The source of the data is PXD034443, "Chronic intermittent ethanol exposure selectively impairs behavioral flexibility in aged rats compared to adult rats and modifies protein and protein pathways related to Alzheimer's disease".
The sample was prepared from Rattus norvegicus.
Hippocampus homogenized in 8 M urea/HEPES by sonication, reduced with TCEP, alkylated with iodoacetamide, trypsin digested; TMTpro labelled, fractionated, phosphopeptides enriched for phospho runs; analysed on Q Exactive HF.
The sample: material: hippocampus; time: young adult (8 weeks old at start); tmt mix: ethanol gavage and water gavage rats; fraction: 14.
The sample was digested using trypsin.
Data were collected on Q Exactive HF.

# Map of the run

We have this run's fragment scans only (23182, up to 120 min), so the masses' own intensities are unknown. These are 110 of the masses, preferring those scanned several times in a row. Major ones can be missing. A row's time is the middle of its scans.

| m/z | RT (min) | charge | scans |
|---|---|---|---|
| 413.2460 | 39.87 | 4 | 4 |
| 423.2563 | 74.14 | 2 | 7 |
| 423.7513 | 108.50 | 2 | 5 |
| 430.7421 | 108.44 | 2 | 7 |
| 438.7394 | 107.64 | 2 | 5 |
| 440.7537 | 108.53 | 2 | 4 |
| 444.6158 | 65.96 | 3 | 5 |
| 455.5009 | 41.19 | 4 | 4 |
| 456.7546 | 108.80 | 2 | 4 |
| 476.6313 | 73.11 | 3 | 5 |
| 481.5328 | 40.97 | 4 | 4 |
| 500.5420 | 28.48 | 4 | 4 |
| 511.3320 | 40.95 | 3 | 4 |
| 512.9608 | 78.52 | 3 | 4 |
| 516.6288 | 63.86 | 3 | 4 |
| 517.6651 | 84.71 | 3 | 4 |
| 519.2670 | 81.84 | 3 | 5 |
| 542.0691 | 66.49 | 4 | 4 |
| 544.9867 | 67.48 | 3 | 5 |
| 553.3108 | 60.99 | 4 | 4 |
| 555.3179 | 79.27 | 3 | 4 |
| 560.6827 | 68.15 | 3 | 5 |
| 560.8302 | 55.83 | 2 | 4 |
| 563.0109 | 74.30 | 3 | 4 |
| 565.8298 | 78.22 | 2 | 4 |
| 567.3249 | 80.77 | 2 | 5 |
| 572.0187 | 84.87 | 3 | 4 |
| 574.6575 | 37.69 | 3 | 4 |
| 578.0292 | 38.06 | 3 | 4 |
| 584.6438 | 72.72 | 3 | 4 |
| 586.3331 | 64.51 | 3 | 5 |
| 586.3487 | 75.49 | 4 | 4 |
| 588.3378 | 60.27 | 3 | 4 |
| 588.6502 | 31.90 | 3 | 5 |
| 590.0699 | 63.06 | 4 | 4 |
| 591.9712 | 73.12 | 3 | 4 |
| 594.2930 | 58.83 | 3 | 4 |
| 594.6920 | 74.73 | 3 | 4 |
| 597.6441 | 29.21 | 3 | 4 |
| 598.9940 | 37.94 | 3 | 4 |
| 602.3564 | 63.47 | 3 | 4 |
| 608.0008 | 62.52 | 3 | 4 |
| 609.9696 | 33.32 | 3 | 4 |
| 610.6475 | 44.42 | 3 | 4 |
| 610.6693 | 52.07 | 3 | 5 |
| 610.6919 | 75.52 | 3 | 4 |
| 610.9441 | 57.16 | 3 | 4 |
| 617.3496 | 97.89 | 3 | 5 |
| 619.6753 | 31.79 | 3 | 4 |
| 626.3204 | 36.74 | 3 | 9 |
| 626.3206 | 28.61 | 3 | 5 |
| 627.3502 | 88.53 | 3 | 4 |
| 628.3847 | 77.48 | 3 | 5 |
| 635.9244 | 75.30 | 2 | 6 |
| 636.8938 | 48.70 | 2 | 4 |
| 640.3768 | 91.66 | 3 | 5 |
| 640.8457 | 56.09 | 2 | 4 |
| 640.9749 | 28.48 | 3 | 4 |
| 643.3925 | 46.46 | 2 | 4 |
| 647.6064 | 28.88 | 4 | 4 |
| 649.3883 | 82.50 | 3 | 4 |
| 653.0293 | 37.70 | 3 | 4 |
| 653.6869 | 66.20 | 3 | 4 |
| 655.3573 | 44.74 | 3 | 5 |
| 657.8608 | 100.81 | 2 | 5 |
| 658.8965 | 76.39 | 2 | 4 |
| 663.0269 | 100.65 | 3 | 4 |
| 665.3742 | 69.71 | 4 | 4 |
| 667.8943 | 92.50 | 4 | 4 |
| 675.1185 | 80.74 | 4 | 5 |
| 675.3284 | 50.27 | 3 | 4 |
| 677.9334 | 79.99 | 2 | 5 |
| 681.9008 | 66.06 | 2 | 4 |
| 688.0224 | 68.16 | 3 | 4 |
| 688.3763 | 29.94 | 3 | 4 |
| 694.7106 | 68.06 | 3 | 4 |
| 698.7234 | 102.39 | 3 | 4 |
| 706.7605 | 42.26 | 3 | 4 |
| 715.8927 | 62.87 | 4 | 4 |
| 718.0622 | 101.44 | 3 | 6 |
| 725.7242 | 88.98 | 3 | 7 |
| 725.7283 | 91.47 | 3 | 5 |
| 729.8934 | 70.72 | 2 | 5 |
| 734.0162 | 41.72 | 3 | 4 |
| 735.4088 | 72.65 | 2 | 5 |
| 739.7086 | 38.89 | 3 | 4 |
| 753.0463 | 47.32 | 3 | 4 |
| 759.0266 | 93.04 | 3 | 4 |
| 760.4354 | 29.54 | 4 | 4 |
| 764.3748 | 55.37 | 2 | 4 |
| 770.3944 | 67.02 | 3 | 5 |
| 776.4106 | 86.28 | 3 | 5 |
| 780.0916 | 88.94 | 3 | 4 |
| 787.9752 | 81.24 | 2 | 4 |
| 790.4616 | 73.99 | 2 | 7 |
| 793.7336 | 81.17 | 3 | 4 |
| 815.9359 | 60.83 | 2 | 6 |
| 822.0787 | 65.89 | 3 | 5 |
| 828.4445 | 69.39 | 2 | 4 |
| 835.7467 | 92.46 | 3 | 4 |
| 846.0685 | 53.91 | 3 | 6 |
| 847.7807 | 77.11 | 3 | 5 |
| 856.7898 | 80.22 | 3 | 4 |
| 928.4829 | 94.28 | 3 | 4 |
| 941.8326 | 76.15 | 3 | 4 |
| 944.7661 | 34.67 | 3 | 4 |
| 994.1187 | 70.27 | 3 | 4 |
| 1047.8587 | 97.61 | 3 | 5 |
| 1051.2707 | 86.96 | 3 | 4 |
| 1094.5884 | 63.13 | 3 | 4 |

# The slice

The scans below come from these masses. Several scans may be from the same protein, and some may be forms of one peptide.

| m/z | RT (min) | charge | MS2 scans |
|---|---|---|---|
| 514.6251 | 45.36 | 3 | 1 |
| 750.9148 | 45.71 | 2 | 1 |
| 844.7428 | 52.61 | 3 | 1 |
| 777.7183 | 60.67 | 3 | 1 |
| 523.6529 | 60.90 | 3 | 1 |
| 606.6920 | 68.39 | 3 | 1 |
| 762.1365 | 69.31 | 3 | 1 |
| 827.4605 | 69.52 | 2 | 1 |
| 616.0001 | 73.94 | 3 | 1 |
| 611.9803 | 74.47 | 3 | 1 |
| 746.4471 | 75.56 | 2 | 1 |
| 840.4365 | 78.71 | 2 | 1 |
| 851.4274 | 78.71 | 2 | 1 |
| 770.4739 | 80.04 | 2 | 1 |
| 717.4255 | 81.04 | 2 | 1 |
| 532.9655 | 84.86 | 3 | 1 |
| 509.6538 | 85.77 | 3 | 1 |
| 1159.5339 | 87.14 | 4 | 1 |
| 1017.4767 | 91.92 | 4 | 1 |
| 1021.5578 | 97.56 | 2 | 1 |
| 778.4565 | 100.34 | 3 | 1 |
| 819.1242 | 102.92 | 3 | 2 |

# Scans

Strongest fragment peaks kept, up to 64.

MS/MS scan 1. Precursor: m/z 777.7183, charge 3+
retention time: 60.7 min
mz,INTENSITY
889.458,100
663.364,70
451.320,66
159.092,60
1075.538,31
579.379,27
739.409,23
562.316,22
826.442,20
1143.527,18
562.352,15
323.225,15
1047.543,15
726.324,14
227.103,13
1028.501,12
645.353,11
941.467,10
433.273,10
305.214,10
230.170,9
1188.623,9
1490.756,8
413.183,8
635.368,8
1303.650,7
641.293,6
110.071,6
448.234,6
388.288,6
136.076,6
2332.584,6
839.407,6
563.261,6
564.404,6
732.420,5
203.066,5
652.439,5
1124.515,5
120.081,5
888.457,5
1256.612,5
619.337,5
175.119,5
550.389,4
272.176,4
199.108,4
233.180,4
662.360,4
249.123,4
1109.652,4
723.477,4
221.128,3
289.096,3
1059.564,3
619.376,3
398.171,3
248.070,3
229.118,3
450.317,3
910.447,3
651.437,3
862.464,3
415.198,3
Assignment: [TMTpro]-QETPEWLDSDSC[Carbamidomethyl]QK[TMTpro]
ID confidence: high
What each peak is:
m/z 451.320: y1
m/z 579.379: y2
m/z 739.409: y3
m/z 826.442: y4
m/z 941.467: y5
m/z 1028.501: y6
m/z 1143.527: y7
m/z 1256.612: y8
m/z 433.273: b1
m/z 562.316: b2
m/z 663.364: b3
m/z 889.458: b5
m/z 1075.538: b6
m/z 1188.623: b7
m/z 1303.650: b8
m/z 562.352: y2-NH3
m/z 563.261: y7-H2O++
m/z 645.353: b3-H2O
m/z 635.368: a3
m/z 1047.543: a6
m/z 199.108: int(TP)
m/z 203.066: int(DS)
m/z 227.103: int(PE)
m/z 229.118: int(LD)
m/z 248.070: int(SC[Carbamidomethyl])
m/z 289.096: int(C[Carbamidomethyl]Q)
m/z 413.183: int(PEW)
m/z 415.198: int(WLD)
m/z 641.293: int(PEWLD)
m/z 159.092: immonium W
m/z 305.214: tag ion

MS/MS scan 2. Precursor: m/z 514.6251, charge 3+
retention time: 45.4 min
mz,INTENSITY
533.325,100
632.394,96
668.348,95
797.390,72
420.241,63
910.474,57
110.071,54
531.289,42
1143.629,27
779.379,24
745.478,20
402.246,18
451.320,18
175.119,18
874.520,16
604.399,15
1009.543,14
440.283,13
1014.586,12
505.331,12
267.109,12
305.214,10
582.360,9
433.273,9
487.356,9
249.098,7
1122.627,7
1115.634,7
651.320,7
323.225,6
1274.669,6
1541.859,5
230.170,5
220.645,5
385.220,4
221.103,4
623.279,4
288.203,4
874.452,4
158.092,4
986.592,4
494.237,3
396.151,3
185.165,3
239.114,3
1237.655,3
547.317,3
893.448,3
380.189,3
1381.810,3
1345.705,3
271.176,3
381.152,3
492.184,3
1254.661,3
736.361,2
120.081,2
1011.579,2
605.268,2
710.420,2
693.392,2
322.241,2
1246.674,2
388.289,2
Assignment: [TMTpro]-DLVIEHENLR
ID confidence: high
What each peak is:
m/z 175.119: y1
m/z 288.203: y2
m/z 402.246: y3
m/z 531.289: y4
m/z 668.348: y5
m/z 797.390: y6
m/z 910.474: y7
m/z 1009.543: y8
m/z 1122.627: y9
m/z 420.241: b1
m/z 533.325: b2
m/z 632.394: b3
m/z 745.478: b4
m/z 874.520: b5
m/z 1011.579: b6
m/z 1254.661: b8
m/z 158.092: y1-NH3
m/z 271.176: y2-NH3
m/z 385.220: y3-NH3
m/z 651.320: y5-NH3
m/z 779.379: y6-H2O
m/z 893.448: y7-NH3
m/z 505.331: a2
m/z 604.399: a3
m/z 1541.859: p
m/z 239.114: int(EH-CO)
m/z 249.098: int(EH-H2O)
m/z 267.109: int(EH)
m/z 381.152: int(HEN)
m/z 396.151: int(EHE)
m/z 494.237: int(HENL)
m/z 110.071: immonium H
m/z 305.214: tag ion

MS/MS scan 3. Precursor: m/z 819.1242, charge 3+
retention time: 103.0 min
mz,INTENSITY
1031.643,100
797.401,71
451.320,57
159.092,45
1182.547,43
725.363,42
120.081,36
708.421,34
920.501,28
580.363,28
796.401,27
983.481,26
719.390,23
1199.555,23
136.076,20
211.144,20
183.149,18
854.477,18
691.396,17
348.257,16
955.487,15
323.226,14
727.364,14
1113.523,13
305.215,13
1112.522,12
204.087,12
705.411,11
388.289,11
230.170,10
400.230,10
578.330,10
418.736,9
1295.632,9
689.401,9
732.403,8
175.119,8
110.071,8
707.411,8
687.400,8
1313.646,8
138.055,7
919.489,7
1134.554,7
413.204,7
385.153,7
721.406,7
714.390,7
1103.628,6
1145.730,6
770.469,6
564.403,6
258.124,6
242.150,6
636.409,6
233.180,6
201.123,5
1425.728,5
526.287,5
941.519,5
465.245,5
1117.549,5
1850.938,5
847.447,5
Assignment: [TMTpro]-C[Carbamidomethyl]LM[Oxidation]AWESIIPLLQEK[TMTpro]
ID confidence: high
What each peak is:
m/z 451.320: y1
m/z 580.363: y2
m/z 708.421: y3
m/z 1031.643: y6
m/z 465.245: b1
m/z 578.330: b2
m/z 725.363: b3
m/z 796.401: b4
m/z 691.396: y3-NH3
m/z 732.403: b4-CH4SO
m/z 1134.554: b7-CH4SO
m/z 159.092: immonium W
m/z 305.215: tag ion

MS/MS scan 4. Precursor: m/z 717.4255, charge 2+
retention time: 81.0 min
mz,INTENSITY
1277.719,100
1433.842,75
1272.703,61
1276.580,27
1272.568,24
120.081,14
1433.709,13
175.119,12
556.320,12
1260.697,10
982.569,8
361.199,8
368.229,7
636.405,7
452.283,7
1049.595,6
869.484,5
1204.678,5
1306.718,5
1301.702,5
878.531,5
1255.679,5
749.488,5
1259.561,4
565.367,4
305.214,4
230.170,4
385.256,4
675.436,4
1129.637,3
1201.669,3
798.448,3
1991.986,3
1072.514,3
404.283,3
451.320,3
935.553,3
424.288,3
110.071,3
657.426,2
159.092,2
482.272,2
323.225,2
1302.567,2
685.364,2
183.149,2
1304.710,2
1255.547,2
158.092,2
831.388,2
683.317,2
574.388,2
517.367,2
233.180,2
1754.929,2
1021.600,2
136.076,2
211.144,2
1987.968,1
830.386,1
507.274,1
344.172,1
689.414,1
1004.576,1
Assignment: [TMTpro]-FLALEGNPLR
ID confidence: high
What each peak is:
m/z 175.119: y1
m/z 385.256: y3
m/z 556.320: y5
m/z 685.364: y6
m/z 798.448: y7
m/z 869.484: y8
m/z 982.569: y9
m/z 452.283: b1
m/z 565.367: b2
m/z 636.405: b3
m/z 749.488: b4
m/z 878.531: b5
m/z 935.553: b6
m/z 1049.595: b7
m/z 158.092: y1-NH3
m/z 368.229: y3-NH3
m/z 482.272: y4-NH3
m/z 424.288: a1
m/z 1021.600: a7
m/z 1433.842: p
m/z 120.081: immonium F
m/z 305.214: tag ion

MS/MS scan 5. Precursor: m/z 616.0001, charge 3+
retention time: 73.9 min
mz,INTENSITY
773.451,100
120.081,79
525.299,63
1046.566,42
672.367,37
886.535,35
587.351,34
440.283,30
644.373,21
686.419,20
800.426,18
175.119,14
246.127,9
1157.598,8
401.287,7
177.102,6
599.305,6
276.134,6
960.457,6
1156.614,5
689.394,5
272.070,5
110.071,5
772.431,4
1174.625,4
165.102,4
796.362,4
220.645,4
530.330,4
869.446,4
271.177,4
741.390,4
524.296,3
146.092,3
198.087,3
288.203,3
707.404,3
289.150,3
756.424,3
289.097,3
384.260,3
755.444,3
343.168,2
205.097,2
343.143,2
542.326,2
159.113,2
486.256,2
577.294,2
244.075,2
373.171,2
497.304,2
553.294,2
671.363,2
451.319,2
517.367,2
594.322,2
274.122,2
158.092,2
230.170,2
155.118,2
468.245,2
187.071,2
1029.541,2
Assignment: [TMTpro]-YGFQC[Carbamidomethyl]ISVGELLR
ID confidence: high
What each peak is:
m/z 175.119: y1
m/z 288.203: y2
m/z 401.287: y3
m/z 530.330: y4
m/z 587.351: y5
m/z 686.419: y6
m/z 773.451: y7
m/z 886.535: y8
m/z 1046.566: y9
m/z 1174.625: y10
m/z 525.299: b2
m/z 672.367: b3
m/z 800.426: b4
m/z 960.457: b5
m/z 158.092: y1-NH3
m/z 271.177: y2-NH3
m/z 384.260: y3-NH3
m/z 755.444: y7-H2O
m/z 756.424: y7-NH3
m/z 1029.541: y9-NH3
m/z 1156.614: y10-H2O
m/z 1157.598: y10-NH3
m/z 440.283: a1
m/z 497.304: a2
m/z 644.373: a3
m/z 772.431: a4
m/z 177.102: int(GF-CO)
m/z 187.071: int(GE)
m/z 205.097: int(GF)
m/z 246.127: int(C[Carbamidomethyl]I-CO)
m/z 274.122: int(C[Carbamidomethyl]I)
m/z 276.134: int(FQ)
m/z 289.097: int(QC[Carbamidomethyl])
m/z 373.171: int(SVGE)
m/z 120.081: immonium F

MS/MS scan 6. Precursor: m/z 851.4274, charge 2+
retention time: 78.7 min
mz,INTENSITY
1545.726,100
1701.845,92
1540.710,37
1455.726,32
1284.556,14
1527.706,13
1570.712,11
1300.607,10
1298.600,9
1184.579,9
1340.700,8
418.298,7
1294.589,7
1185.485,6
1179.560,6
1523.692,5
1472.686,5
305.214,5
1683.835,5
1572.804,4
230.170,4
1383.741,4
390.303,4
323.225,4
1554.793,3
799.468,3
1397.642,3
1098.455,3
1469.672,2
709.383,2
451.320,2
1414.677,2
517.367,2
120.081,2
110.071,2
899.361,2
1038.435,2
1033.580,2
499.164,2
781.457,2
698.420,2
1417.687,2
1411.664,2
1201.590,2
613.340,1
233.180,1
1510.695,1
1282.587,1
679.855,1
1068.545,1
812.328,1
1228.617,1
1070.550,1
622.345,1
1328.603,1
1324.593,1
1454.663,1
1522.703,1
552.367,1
Assignment: [TMTpro]-IVSAQSLAEDDVE + a sodium ion in place of a proton (+21.982 Da) (site open)
ID confidence: fairly high
What each peak is:
m/z 499.164: y4
m/z 812.328: y7
m/z 899.361: y8
m/z 1098.455: y10
m/z 1185.485: y11
m/z 1284.556: y12
m/z 418.298: b1
m/z 517.367: b2
m/z 1340.700: b10
m/z 1455.726: b11
m/z 1554.793: b12
m/z 390.303: a1
m/z 1701.845: p
m/z 305.214: tag ion

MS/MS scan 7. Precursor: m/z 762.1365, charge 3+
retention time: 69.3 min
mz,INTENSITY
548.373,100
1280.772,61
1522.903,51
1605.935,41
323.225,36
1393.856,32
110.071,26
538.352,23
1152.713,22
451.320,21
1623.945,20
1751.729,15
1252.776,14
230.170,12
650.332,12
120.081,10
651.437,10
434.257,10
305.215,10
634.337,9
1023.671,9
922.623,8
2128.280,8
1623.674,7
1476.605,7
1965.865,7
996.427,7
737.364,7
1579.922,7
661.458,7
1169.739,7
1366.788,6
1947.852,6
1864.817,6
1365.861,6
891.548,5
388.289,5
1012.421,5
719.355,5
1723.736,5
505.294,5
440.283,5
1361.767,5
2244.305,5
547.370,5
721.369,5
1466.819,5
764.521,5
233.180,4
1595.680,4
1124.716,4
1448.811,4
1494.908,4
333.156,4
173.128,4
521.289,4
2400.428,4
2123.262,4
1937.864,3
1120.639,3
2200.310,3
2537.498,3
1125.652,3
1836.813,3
Assignment: [TMTpro]-WVK[TMTpro]ASGRTEPLK[TMTpro]
ID confidence: low
What each peak is:
m/z 451.320: y1
m/z 661.458: y3
m/z 891.548: y5
m/z 1393.856: b7
m/z 1494.908: b8
m/z 1623.945: b9
m/z 538.352: b4-H2O++
m/z 1605.935: b9-H2O
m/z 1365.861: a7
m/z 305.215: tag ion

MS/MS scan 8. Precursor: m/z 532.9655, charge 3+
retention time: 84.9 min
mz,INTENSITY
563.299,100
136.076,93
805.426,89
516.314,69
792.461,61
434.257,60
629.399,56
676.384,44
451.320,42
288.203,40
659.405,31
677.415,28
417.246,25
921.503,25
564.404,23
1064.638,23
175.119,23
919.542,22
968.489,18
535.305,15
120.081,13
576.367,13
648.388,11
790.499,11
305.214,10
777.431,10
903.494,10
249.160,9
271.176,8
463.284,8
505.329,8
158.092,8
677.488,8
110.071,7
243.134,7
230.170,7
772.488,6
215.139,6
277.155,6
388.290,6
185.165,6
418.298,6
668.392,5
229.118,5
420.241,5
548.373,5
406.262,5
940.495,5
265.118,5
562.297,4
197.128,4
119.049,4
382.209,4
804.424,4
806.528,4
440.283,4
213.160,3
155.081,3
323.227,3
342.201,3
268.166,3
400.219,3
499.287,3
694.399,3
Assignment: [TMTpro]-EEIEYLVELR
ID confidence: high
What each peak is:
m/z 175.119: y1
m/z 288.203: y2
m/z 417.246: y3
m/z 516.314: y4
m/z 629.399: y5
m/z 792.461: y6
m/z 921.503: y7
m/z 434.257: b1
m/z 563.299: b2
m/z 676.384: b3
m/z 805.426: b4
m/z 968.489: b5
m/z 158.092: y1-NH3
m/z 271.176: y2-NH3
m/z 400.219: y3-NH3
m/z 499.287: y4-NH3
m/z 903.494: y7-H2O
m/z 406.262: a1
m/z 535.305: a2
m/z 648.388: a3
m/z 777.431: a4
m/z 940.495: a5
m/z 185.165: int(LV-CO)
m/z 213.160: int(LV)
m/z 215.139: int(EI-CO)
m/z 229.118: int(VE)
m/z 243.134: int(EI)
m/z 249.160: int(YL-CO)
m/z 277.155: int(YL)
m/z 342.201: int(LVE)
m/z 136.076: immonium Y
m/z 305.214: tag ion

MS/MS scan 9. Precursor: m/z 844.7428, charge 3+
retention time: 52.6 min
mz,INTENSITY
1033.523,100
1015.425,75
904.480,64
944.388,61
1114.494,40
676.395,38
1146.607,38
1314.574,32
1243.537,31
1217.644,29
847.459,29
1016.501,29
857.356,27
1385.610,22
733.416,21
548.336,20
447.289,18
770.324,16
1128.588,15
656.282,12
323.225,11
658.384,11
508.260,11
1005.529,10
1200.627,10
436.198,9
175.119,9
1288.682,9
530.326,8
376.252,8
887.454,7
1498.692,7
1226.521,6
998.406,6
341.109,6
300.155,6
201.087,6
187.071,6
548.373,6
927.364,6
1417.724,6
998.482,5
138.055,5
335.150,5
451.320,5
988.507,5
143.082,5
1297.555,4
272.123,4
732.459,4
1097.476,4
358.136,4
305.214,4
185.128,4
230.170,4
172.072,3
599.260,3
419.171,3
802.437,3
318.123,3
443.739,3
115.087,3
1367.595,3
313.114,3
Assignment: [TMTpro]-AATQGNGELAAEVASSNGYTC[Carbamidomethyl]R via the M+1 peak
ID confidence: high
What each peak is:
m/z 175.119: y1
m/z 335.150: y2
m/z 436.198: y3
m/z 599.260: y4
m/z 656.282: y5
m/z 770.324: y6
m/z 857.356: y7
m/z 944.388: y8
m/z 1015.425: y9
m/z 1114.494: y10
m/z 1243.537: y11
m/z 1314.574: y12
m/z 1385.610: y13
m/z 1498.692: y14
m/z 376.252: b1
m/z 447.289: b2
m/z 548.336: b3
m/z 676.395: b4
m/z 733.416: b5
m/z 847.459: b6
m/z 904.480: b7
m/z 1033.523: b8
m/z 1146.607: b9
m/z 1217.644: b10
m/z 1288.682: b11
m/z 1417.724: b12
m/z 318.123: y2-NH3
m/z 419.171: y3-NH3
m/z 927.364: y8-NH3
m/z 998.406: y9-NH3
m/z 1097.476: y10-NH3
m/z 1226.521: y11-NH3
m/z 1297.555: y12-NH3
m/z 1367.595: y13-H2O
m/z 530.326: b3-H2O
m/z 658.384: b4-H2O
m/z 887.454: b7-NH3
m/z 1016.501: b8-NH3
m/z 1128.588: b9-H2O
m/z 1200.627: b10-NH3
m/z 1005.529: a8
m/z 115.087: int(AA-CO)
m/z 143.082: int(AA)
m/z 172.072: int(GN)
m/z 185.128: int(LA)
m/z 187.071: int(GE)
m/z 201.087: int(AE)
m/z 272.123: int(AAE)
m/z 300.155: int(GEL)
m/z 358.136: int(GNGE)
m/z 305.214: tag ion

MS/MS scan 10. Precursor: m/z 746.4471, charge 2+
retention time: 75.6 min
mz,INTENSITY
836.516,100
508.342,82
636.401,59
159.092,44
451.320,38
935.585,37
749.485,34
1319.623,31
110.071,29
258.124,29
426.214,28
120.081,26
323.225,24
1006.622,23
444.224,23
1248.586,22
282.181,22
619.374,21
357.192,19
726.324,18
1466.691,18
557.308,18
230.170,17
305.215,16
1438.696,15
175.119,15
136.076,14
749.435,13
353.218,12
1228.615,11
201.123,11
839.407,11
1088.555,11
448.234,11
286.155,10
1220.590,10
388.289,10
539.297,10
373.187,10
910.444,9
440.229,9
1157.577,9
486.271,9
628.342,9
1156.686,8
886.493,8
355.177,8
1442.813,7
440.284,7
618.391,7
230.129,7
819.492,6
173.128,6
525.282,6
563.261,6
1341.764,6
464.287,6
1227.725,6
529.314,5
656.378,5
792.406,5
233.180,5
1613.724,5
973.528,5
Assignment: LSVWAVSLQGK[TMTpro]
ID confidence: high
What each peak is:
m/z 451.320: y1
m/z 508.342: y2
m/z 636.401: y3
m/z 749.485: y4
m/z 836.516: y5
m/z 935.585: y6
m/z 1006.622: y7
m/z 201.123: b2
m/z 486.271: b4
m/z 557.308: b5
m/z 656.378: b6
m/z 618.391: y3-H2O
m/z 619.374: y3-NH3
m/z 819.492: y5-NH3
m/z 282.181: b3-H2O
m/z 539.297: b5-H2O
m/z 173.128: a2
m/z 529.314: a5
m/z 230.129: int(WA-CO)
m/z 258.124: int(WA)
m/z 286.155: int(VW)
m/z 355.177: int(SVW-H2O)
m/z 357.192: int(VWA)
m/z 373.187: int(SVW)
m/z 444.224: int(SVWA)
m/z 159.092: immonium W
m/z 305.215: tag ion

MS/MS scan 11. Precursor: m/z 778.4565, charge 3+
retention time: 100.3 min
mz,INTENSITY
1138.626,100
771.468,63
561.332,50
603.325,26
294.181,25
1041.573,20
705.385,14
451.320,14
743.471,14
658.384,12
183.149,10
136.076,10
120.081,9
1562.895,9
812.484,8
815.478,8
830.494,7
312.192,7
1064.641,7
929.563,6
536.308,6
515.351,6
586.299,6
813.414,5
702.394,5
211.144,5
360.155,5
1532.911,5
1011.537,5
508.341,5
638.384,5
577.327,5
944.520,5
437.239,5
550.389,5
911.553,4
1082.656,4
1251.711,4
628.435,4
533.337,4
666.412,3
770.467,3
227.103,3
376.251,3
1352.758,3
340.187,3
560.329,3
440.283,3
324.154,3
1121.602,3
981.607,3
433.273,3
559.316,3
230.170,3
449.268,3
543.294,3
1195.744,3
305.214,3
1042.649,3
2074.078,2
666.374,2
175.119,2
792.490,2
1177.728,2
Assignment: [TMTpro]-AGQPLPLTLPPELVPPSFR
ID confidence: high
What each peak is:
m/z 175.119: y1
m/z 603.325: y5
m/z 702.394: y6
m/z 815.478: y7
m/z 944.520: y8
m/z 1041.573: y9
m/z 1138.626: y10
m/z 1251.711: y11
m/z 1352.758: y12
m/z 1562.895: y14
m/z 376.251: b1
m/z 433.273: b2
m/z 561.332: b3
m/z 658.384: b4
m/z 771.468: b5
m/z 981.607: b7
m/z 1082.656: b8
m/z 1195.744: b9
m/z 586.299: y5-NH3
m/z 1121.602: y10-NH3
m/z 1064.641: b8-H2O
m/z 1177.728: b9-H2O
m/z 533.337: a3
m/z 743.471: a5
m/z 183.149: int(PL-CO)
m/z 211.144: int(PL)
m/z 227.103: int(PE)
m/z 294.181: int(VPP)
m/z 312.192: int(PLT)
m/z 324.154: int(PPE)
m/z 340.187: int(PEL)
m/z 437.239: int(LPPE)
m/z 536.308: int(PPELV)
m/z 120.081: immonium F
m/z 305.214: tag ion

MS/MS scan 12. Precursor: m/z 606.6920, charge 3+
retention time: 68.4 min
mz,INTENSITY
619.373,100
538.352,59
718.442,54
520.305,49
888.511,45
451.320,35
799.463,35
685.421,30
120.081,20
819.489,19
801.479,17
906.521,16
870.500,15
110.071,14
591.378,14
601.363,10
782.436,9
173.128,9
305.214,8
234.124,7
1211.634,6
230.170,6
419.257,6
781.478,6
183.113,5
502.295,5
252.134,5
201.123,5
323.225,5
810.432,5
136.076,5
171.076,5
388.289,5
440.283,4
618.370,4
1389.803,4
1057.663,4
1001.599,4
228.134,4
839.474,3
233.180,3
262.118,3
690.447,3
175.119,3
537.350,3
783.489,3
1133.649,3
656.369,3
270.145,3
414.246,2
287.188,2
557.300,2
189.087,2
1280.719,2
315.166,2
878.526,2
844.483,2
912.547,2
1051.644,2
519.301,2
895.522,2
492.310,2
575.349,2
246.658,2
Assignment: [TMTpro]-NTVVTSINFSK[TMTpro]
ID confidence: high
What each peak is:
m/z 451.320: y1
m/z 538.352: y2
m/z 685.421: y3
m/z 799.463: y4
m/z 912.547: y5
m/z 419.257: b1
m/z 520.305: b2
m/z 619.373: b3
m/z 718.442: b4
m/z 819.489: b5
m/z 906.521: b6
m/z 1133.649: b8
m/z 1280.719: b9
m/z 782.436: y4-NH3
m/z 895.522: y5-NH3
m/z 502.295: b2-H2O
m/z 601.363: b3-H2O
m/z 801.479: b5-H2O
m/z 888.511: b6-H2O
m/z 1001.599: b7-H2O
m/z 492.310: a2
m/z 591.378: a3
m/z 690.447: a4
m/z 878.526: a6
m/z 171.076: int(TS-H2O)
m/z 173.128: int(TV-CO)
m/z 183.113: int(TV-H2O)
m/z 189.087: int(TS)
m/z 201.123: int(TV)
m/z 228.134: int(IN)
m/z 234.124: int(NF-CO)
m/z 262.118: int(NF)
m/z 315.166: int(SIN)
m/z 120.081: immonium F
m/z 305.214: tag ion

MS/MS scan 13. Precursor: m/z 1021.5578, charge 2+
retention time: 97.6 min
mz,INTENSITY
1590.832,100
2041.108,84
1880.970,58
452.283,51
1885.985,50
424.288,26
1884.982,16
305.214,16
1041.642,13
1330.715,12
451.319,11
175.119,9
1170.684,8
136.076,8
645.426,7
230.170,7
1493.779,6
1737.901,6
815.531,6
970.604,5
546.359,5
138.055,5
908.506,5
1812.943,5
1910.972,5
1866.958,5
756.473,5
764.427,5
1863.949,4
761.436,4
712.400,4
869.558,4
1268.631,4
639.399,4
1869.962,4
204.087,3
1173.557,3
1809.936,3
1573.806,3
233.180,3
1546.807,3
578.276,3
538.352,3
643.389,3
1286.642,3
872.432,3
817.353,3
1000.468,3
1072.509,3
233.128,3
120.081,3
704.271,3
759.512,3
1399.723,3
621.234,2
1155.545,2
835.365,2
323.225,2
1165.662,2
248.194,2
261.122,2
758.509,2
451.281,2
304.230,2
Assignment: [TMTpro]-FPYC[Carbamidomethyl]EATLLQQLVR
ID confidence: high
What each peak is:
m/z 175.119: y1
m/z 643.389: y5
m/z 756.473: y6
m/z 869.558: y7
m/z 970.604: y8
m/z 1041.642: y9
m/z 1170.684: y10
m/z 1330.715: y11
m/z 1493.779: y12
m/z 1590.832: y13
m/z 452.283: b1
m/z 712.400: b3
m/z 872.432: b4
m/z 1072.509: b6
m/z 1173.557: b7
m/z 1286.642: b8
m/z 1399.723: b9
m/z 1573.806: y13-NH3
m/z 1155.545: b7-H2O
m/z 1268.631: b8-H2O
m/z 424.288: a1
m/z 233.128: int(PY-CO)
m/z 261.122: int(PY)
m/z 621.234: int(PYC[Carbamidomethyl]EA)
m/z 120.081: immonium F
m/z 136.076: immonium Y
m/z 305.214: tag ion

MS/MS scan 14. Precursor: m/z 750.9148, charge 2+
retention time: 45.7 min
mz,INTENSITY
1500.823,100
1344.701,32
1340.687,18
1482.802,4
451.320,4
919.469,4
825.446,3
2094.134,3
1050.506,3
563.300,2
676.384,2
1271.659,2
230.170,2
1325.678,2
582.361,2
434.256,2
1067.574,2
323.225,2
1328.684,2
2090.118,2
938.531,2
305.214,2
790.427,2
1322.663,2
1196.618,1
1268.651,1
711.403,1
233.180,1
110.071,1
Assignment: [TMTpro]-EEINEMK[TMTpro]
ID confidence: fairly high
What each peak is:
m/z 451.320: y1
m/z 582.361: y2
m/z 711.403: y3
m/z 825.446: y4
m/z 938.531: y5
m/z 1067.574: y6
m/z 434.256: b1
m/z 563.300: b2
m/z 676.384: b3
m/z 790.427: b4
m/z 919.469: b5
m/z 1050.506: b6
m/z 1500.823: p
m/z 305.214: tag ion

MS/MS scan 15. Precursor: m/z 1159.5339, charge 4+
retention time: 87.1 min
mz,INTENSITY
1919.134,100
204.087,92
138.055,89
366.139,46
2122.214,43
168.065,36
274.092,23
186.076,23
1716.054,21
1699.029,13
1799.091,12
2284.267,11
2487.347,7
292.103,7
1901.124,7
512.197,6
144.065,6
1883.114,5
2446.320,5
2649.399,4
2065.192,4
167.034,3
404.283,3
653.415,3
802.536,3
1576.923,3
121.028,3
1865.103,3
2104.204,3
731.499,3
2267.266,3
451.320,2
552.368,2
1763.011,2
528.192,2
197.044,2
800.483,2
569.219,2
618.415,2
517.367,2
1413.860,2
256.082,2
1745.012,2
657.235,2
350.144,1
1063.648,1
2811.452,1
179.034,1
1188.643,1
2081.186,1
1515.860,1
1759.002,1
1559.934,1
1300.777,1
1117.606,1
Assignment: [TMTpro]-VLTLAN[Glycan:HexNAc6Hex6Fuc1NeuAc2]FTTK[TMTpro]
ID confidence: fairly high
What each peak is:
m/z 451.320: y1
m/z 552.368: y2
m/z 653.415: y3
m/z 800.483: y4
m/z 404.283: b1
m/z 517.367: b2
m/z 618.415: b3
m/z 731.499: b4
m/z 802.536: b5
m/z 1063.648: b7
m/z 138.055: ox HexNAc fragment
m/z 144.065: ox HexNAc fragment
m/z 168.065: ox HexNAc-2H2O
m/z 186.076: ox HexNAc-H2O
m/z 204.087: ox HexNAc
m/z 274.092: ox NeuAc-H2O
m/z 292.103: ox NeuAc
m/z 366.139: ox HexHexNAc
m/z 512.197: ox HexHexNAcFuc
m/z 528.192: ox Hex2HexNAc
m/z 657.235: ox HexHexNAcNeuAc
m/z 1716.054: Y0
m/z 1919.134: Y1
m/z 2065.192: Y1+Fuc
m/z 2122.214: Y2
m/z 2284.267: Y3
m/z 2446.320: Y4

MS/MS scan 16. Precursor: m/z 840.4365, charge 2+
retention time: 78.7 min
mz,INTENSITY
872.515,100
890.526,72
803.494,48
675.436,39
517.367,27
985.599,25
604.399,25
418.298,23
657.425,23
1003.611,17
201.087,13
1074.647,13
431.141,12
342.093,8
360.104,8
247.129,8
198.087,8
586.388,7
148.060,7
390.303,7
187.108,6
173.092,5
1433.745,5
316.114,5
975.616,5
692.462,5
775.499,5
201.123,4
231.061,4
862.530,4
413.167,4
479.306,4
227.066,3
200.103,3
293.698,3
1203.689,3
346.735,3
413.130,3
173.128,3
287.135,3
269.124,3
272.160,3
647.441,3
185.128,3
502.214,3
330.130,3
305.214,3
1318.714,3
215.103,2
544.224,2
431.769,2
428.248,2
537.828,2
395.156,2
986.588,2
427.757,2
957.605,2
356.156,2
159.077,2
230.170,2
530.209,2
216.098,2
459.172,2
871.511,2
Against scan 6, the neutral mass is about 21.98 Da lighter. The peaks in common include scan 6's b1 and b2. Shifted by that mass: scan 6's b10 to 1318.714, b11 to 1433.745.
Assignment: [TMTpro]-IVSAQSLAEDDVE
ID confidence: high
What each peak is:
m/z 148.060: y1
m/z 247.129: y2
m/z 418.298: b1
m/z 517.367: b2
m/z 604.399: b3
m/z 675.436: b4
m/z 803.494: b5
m/z 890.526: b6
m/z 1003.611: b7
m/z 1074.647: b8
m/z 1203.689: b9
m/z 1318.714: b10
m/z 1433.745: b11
m/z 459.172: y4-H2O
m/z 586.388: b3-H2O
m/z 657.425: b4-H2O
m/z 872.515: b6-H2O
m/z 985.599: b7-H2O
m/z 986.588: b7-NH3
m/z 390.303: a1
m/z 647.441: a4
m/z 775.499: a5
m/z 862.530: a6
m/z 975.616: a7
m/z 159.077: int(SA)
m/z 173.092: int(AE-CO)
m/z 173.128: int(SL-CO)
m/z 185.128: int(LA)
m/z 187.108: int(VS)
m/z 198.087: int(QS-H2O)
m/z 200.103: int(AQ)
m/z 201.087: int(AE)
m/z 201.123: int(SL)
m/z 215.103: int(DV)
m/z 216.098: int(QS)
m/z 231.061: int(DD)
m/z 269.124: int(SAQ-H2O)
m/z 272.160: int(SLA)
m/z 287.135: int(SAQ)
m/z 316.114: int(AED)
m/z 330.130: int(DDV)
m/z 342.093: int(EDD-H2O)
m/z 360.104: int(EDD)
m/z 431.141: int(AEDD)
m/z 305.214: tag ion

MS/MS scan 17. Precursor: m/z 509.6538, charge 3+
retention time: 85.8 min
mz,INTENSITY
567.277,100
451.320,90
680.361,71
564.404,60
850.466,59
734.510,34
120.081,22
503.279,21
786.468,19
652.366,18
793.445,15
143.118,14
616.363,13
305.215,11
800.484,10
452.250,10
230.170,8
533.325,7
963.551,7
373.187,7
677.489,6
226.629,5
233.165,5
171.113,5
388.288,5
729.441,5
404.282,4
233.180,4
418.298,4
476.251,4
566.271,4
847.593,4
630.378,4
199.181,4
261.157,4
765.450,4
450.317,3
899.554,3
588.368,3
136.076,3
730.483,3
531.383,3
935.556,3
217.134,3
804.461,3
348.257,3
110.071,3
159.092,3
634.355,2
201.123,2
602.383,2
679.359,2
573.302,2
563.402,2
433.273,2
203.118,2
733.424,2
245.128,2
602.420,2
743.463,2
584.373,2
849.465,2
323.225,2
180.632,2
Assignment: [TMTpro]-M[Oxidation]DLIGLLK[TMTpro]
ID confidence: high
What each peak is:
m/z 451.320: y1
m/z 564.404: y2
m/z 677.489: y3
m/z 734.510: y4
m/z 847.593: y5
m/z 452.250: b1
m/z 567.277: b2
m/z 680.361: b3
m/z 793.445: b4
m/z 850.466: b5
m/z 963.551: b6
m/z 503.279: b2-CH4SO
m/z 616.363: b3-CH4SO
m/z 786.468: b5-CH4SO
m/z 899.554: b6-CH4SO
m/z 652.366: a3
m/z 765.450: a4
m/z 935.556: a6
m/z 143.118: int(IG-CO)
m/z 171.113: int(IG)
m/z 305.215: tag ion

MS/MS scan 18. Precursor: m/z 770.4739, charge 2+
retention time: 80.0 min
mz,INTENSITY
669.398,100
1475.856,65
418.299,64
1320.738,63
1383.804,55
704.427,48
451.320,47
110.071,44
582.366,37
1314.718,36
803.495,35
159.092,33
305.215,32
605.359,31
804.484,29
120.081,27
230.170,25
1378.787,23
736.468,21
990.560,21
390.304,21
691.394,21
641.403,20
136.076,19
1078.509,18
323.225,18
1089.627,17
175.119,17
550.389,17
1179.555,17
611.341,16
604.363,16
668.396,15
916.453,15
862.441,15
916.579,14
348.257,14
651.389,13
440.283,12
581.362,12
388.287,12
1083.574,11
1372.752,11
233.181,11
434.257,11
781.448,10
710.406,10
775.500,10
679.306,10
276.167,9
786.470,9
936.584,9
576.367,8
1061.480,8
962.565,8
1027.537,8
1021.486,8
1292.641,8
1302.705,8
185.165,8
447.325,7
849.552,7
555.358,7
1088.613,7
Assignment: [TMTpro]-EGLSLWVK[TMTpro]
ID confidence: high
What each peak is:
m/z 451.320: y1
m/z 550.389: y2
m/z 736.468: y3
m/z 849.552: y4
m/z 936.584: y5
m/z 434.257: b1
m/z 604.363: b3
m/z 691.394: b4
m/z 804.484: b5
m/z 990.560: b6
m/z 1089.627: b7
m/z 786.470: b5-H2O
m/z 576.367: a3
m/z 962.565: a6
m/z 159.092: immonium W
m/z 305.215: tag ion

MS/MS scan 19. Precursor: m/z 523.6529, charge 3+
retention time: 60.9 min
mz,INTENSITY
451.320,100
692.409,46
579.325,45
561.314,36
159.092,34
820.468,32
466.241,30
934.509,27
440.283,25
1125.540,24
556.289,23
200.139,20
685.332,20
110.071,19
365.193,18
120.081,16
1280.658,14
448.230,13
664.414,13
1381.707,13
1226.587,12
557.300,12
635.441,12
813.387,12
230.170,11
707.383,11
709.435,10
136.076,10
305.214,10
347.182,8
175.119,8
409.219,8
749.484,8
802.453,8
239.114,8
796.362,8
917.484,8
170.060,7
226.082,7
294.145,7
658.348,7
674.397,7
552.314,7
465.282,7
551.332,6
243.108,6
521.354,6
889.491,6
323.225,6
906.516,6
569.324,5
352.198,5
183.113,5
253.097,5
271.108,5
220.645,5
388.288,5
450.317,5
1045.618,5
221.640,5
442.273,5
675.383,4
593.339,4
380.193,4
Assignment: NIHTLLQNLAK[TMTpro]
ID confidence: high
What each peak is:
m/z 451.320: y1
m/z 635.441: y3
m/z 749.484: y4
m/z 365.193: b3
m/z 466.241: b4
m/z 579.325: b5
m/z 692.409: b6
m/z 820.468: b7
m/z 934.509: b8
m/z 347.182: b3-H2O
m/z 448.230: b4-H2O
m/z 561.314: b5-H2O
m/z 674.397: b6-H2O
m/z 675.383: b6-NH3
m/z 802.453: b7-H2O
m/z 917.484: b8-NH3
m/z 200.139: a2
m/z 551.332: a5
m/z 664.414: a6
m/z 906.516: a8
m/z 239.114: int(HT)
m/z 243.108: int(QN)
m/z 352.198: int(IHT)
m/z 465.282: int(IHTL)
m/z 110.071: immonium H
m/z 305.214: tag ion

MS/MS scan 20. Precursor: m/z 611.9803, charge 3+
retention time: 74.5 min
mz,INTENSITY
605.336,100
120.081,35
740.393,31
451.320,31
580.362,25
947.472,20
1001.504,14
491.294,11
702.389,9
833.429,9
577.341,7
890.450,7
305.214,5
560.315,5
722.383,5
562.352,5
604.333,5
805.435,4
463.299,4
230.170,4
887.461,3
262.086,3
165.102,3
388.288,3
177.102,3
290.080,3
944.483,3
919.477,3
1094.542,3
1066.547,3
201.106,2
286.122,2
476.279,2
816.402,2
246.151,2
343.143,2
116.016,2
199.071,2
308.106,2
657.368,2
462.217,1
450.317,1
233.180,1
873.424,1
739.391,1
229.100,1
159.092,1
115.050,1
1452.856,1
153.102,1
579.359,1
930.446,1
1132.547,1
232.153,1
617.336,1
Assignment: [TMTpro]-WNPMGGFC[Carbamidomethyl]EK[TMTpro]
ID confidence: high
What each peak is:
m/z 451.320: y1
m/z 580.362: y2
m/z 740.393: y3
m/z 887.461: y4
m/z 944.483: y5
m/z 1001.504: y6
m/z 1132.547: y7
m/z 491.294: b1
m/z 605.336: b2
m/z 702.389: b3
m/z 833.429: b4
m/z 890.450: b5
m/z 947.472: b6
m/z 1094.542: b7
m/z 562.352: y2-H2O
m/z 722.383: y3-H2O
m/z 816.402: b4-NH3
m/z 873.424: b5-NH3
m/z 930.446: b6-NH3
m/z 463.299: a1
m/z 577.341: a2
m/z 805.435: a4
m/z 919.477: a6
m/z 1066.547: a7
m/z 115.050: int(GG)
m/z 201.106: int(PM-CO)
m/z 229.100: int(PM)
m/z 262.086: int(C[Carbamidomethyl]E-CO)
m/z 286.122: int(PMG)
m/z 290.080: int(C[Carbamidomethyl]E)
m/z 308.106: int(FC[Carbamidomethyl])
m/z 343.143: int(NPM)
m/z 120.081: immonium F
m/z 159.092: immonium W
m/z 305.214: tag ion

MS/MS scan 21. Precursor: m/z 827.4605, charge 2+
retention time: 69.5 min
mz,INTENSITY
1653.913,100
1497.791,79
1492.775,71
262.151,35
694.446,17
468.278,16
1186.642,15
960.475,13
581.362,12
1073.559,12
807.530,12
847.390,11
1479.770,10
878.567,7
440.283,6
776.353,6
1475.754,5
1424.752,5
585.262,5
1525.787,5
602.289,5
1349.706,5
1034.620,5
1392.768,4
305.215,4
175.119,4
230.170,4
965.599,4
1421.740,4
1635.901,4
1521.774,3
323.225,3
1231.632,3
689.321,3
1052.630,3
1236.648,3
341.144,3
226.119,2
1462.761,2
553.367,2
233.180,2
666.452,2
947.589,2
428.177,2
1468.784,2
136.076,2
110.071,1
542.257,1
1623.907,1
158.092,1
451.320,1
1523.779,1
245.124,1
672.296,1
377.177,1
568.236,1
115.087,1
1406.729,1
Assignment: [TMTpro]-YLLLASSPQDSR
ID confidence: high
What each peak is:
m/z 175.119: y1
m/z 262.151: y2
m/z 377.177: y3
m/z 602.289: y5
m/z 689.321: y6
m/z 776.353: y7
m/z 847.390: y8
m/z 960.475: y9
m/z 1073.559: y10
m/z 1186.642: y11
m/z 468.278: b1
m/z 581.362: b2
m/z 694.446: b3
m/z 807.530: b4
m/z 878.567: b5
m/z 965.599: b6
m/z 1052.630: b7
m/z 1392.768: b10
m/z 158.092: y1-NH3
m/z 245.124: y2-NH3
m/z 585.262: y5-NH3
m/z 672.296: y6-NH3
m/z 947.589: b6-H2O
m/z 1034.620: b7-H2O
m/z 440.283: a1
m/z 553.367: a2
m/z 666.452: a3
m/z 1653.913: p
m/z 341.144: int(PQD)
m/z 428.177: int(SPQD)
m/z 136.076: immonium Y
m/z 305.215: tag ion

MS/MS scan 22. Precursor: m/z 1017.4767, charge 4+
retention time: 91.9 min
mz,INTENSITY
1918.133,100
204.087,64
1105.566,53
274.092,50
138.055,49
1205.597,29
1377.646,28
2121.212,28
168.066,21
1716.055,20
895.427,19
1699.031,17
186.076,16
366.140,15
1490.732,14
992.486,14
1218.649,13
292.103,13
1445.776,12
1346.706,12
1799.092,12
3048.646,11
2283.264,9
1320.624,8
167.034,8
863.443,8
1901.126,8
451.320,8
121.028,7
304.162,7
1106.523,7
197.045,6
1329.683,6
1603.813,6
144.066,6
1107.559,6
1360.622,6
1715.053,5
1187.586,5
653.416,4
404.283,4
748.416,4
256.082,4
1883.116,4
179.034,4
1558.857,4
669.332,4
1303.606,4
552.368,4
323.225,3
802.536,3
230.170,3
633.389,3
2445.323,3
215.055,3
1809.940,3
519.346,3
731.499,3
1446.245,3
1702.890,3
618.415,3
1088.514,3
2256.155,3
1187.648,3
Assignment: no confident match

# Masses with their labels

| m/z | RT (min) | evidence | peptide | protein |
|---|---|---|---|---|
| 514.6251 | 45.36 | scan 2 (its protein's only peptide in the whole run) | [TMTpro]-DLVIEHENLR | Gcc2 (rests on one peptide) |
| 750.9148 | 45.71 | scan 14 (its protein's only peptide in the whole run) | [TMTpro]-EEINEMK[TMTpro] | Adcy8 (rests on one peptide) |
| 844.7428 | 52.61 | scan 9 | [TMTpro]-AATQGNGELAAEVASSNGYTC[Carbamidomethyl]R via the M+1 peak | Sun1 |
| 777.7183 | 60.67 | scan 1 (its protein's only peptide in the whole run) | [TMTpro]-QETPEWLDSDSC[Carbamidomethyl]QK[TMTpro] | Wdfy2 (rests on one peptide) |
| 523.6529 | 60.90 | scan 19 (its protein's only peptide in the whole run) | NIHTLLQNLAK[TMTpro] | Ntrk2 (rests on one peptide) |
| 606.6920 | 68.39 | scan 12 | [TMTpro]-NTVVTSINFSK[TMTpro] | Lrrc40 |
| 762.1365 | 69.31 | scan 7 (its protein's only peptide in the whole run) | [TMTpro]-WVK[TMTpro]ASGRTEPLK[TMTpro] (only a guess) | RCG38057 (A6IVH9), if the peptide is right (rests on one peptide) |
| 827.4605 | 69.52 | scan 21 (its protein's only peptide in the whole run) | [TMTpro]-YLLLASSPQDSR | Tbc1d17 (rests on one peptide) |
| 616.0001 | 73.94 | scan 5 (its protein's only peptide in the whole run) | [TMTpro]-YGFQC[Carbamidomethyl]ISVGELLR | Ak5 (rests on one peptide) |
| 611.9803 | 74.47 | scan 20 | [TMTpro]-WNPMGGFC[Carbamidomethyl]EK[TMTpro] | Tecpr1 |
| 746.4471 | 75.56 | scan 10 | LSVWAVSLQGK[TMTpro] | Tecpr1 |
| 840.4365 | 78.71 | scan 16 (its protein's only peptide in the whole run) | [TMTpro]-IVSAQSLAEDDVE | Tomm20 (rests on one peptide) |
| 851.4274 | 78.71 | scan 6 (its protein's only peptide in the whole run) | [TMTpro]-IVSAQSLAEDDVE plus a sodium ion in place of a proton (+21.982 Da), site not determined | Tomm20 (rests on one peptide) |
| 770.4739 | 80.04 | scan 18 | [TMTpro]-EGLSLWVK[TMTpro] | Sun1 |
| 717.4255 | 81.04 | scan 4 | [TMTpro]-FLALEGNPLR | Lrrc40 |
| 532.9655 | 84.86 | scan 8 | [TMTpro]-EEIEYLVELR | Snx30 |
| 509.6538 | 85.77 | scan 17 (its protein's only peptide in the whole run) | [TMTpro]-M[Oxidation]DLIGLLK[TMTpro] | Agpat4 (rests on one peptide) |
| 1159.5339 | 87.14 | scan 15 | [TMTpro]-VLTLAN[Glycan:HexNAc6Hex6Fuc1NeuAc2]FTTK[TMTpro] | Thy1 |
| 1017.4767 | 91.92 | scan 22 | no label | - |
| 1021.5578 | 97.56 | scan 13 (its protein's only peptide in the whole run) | [TMTpro]-FPYC[Carbamidomethyl]EATLLQQLVR | Ankmy2 (rests on one peptide) |
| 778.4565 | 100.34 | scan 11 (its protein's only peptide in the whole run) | [TMTpro]-AGQPLPLTLPPELVPPSFR | Itsn2 (rests on one peptide) |
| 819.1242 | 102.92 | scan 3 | [TMTpro]-C[Carbamidomethyl]LM[Oxidation]AWESIIPLLQEK[TMTpro] | Snx30 |

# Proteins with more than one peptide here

- Scans 3 and 8: 2 peptides of Sorting nexin-30 (Snx30, A0ABK0LGZ3). These scans cover residues 269-278 and 425-439 of its 443 residues.
- Scans 4 and 12: 2 peptides of Leucine rich repeat containing 40 (Lrrc40, A0A8I6GL58). These scans cover residues 338-347 and 424-434 of its 602 residues.
- Scans 9 and 18: 2 peptides of Sad1 and UNC84 domain containing 1 (Sun1, A0A8I6A5F2). These scans cover residues 194-215 and 561-568 of its 944 residues.
- Scans 10 and 20: 2 peptides of Tectonin beta-propeller repeat-containing protein 1 (Tecpr1, Q3ZBA0). These scans cover residues 77-86 and 209-219 of its 1166 residues.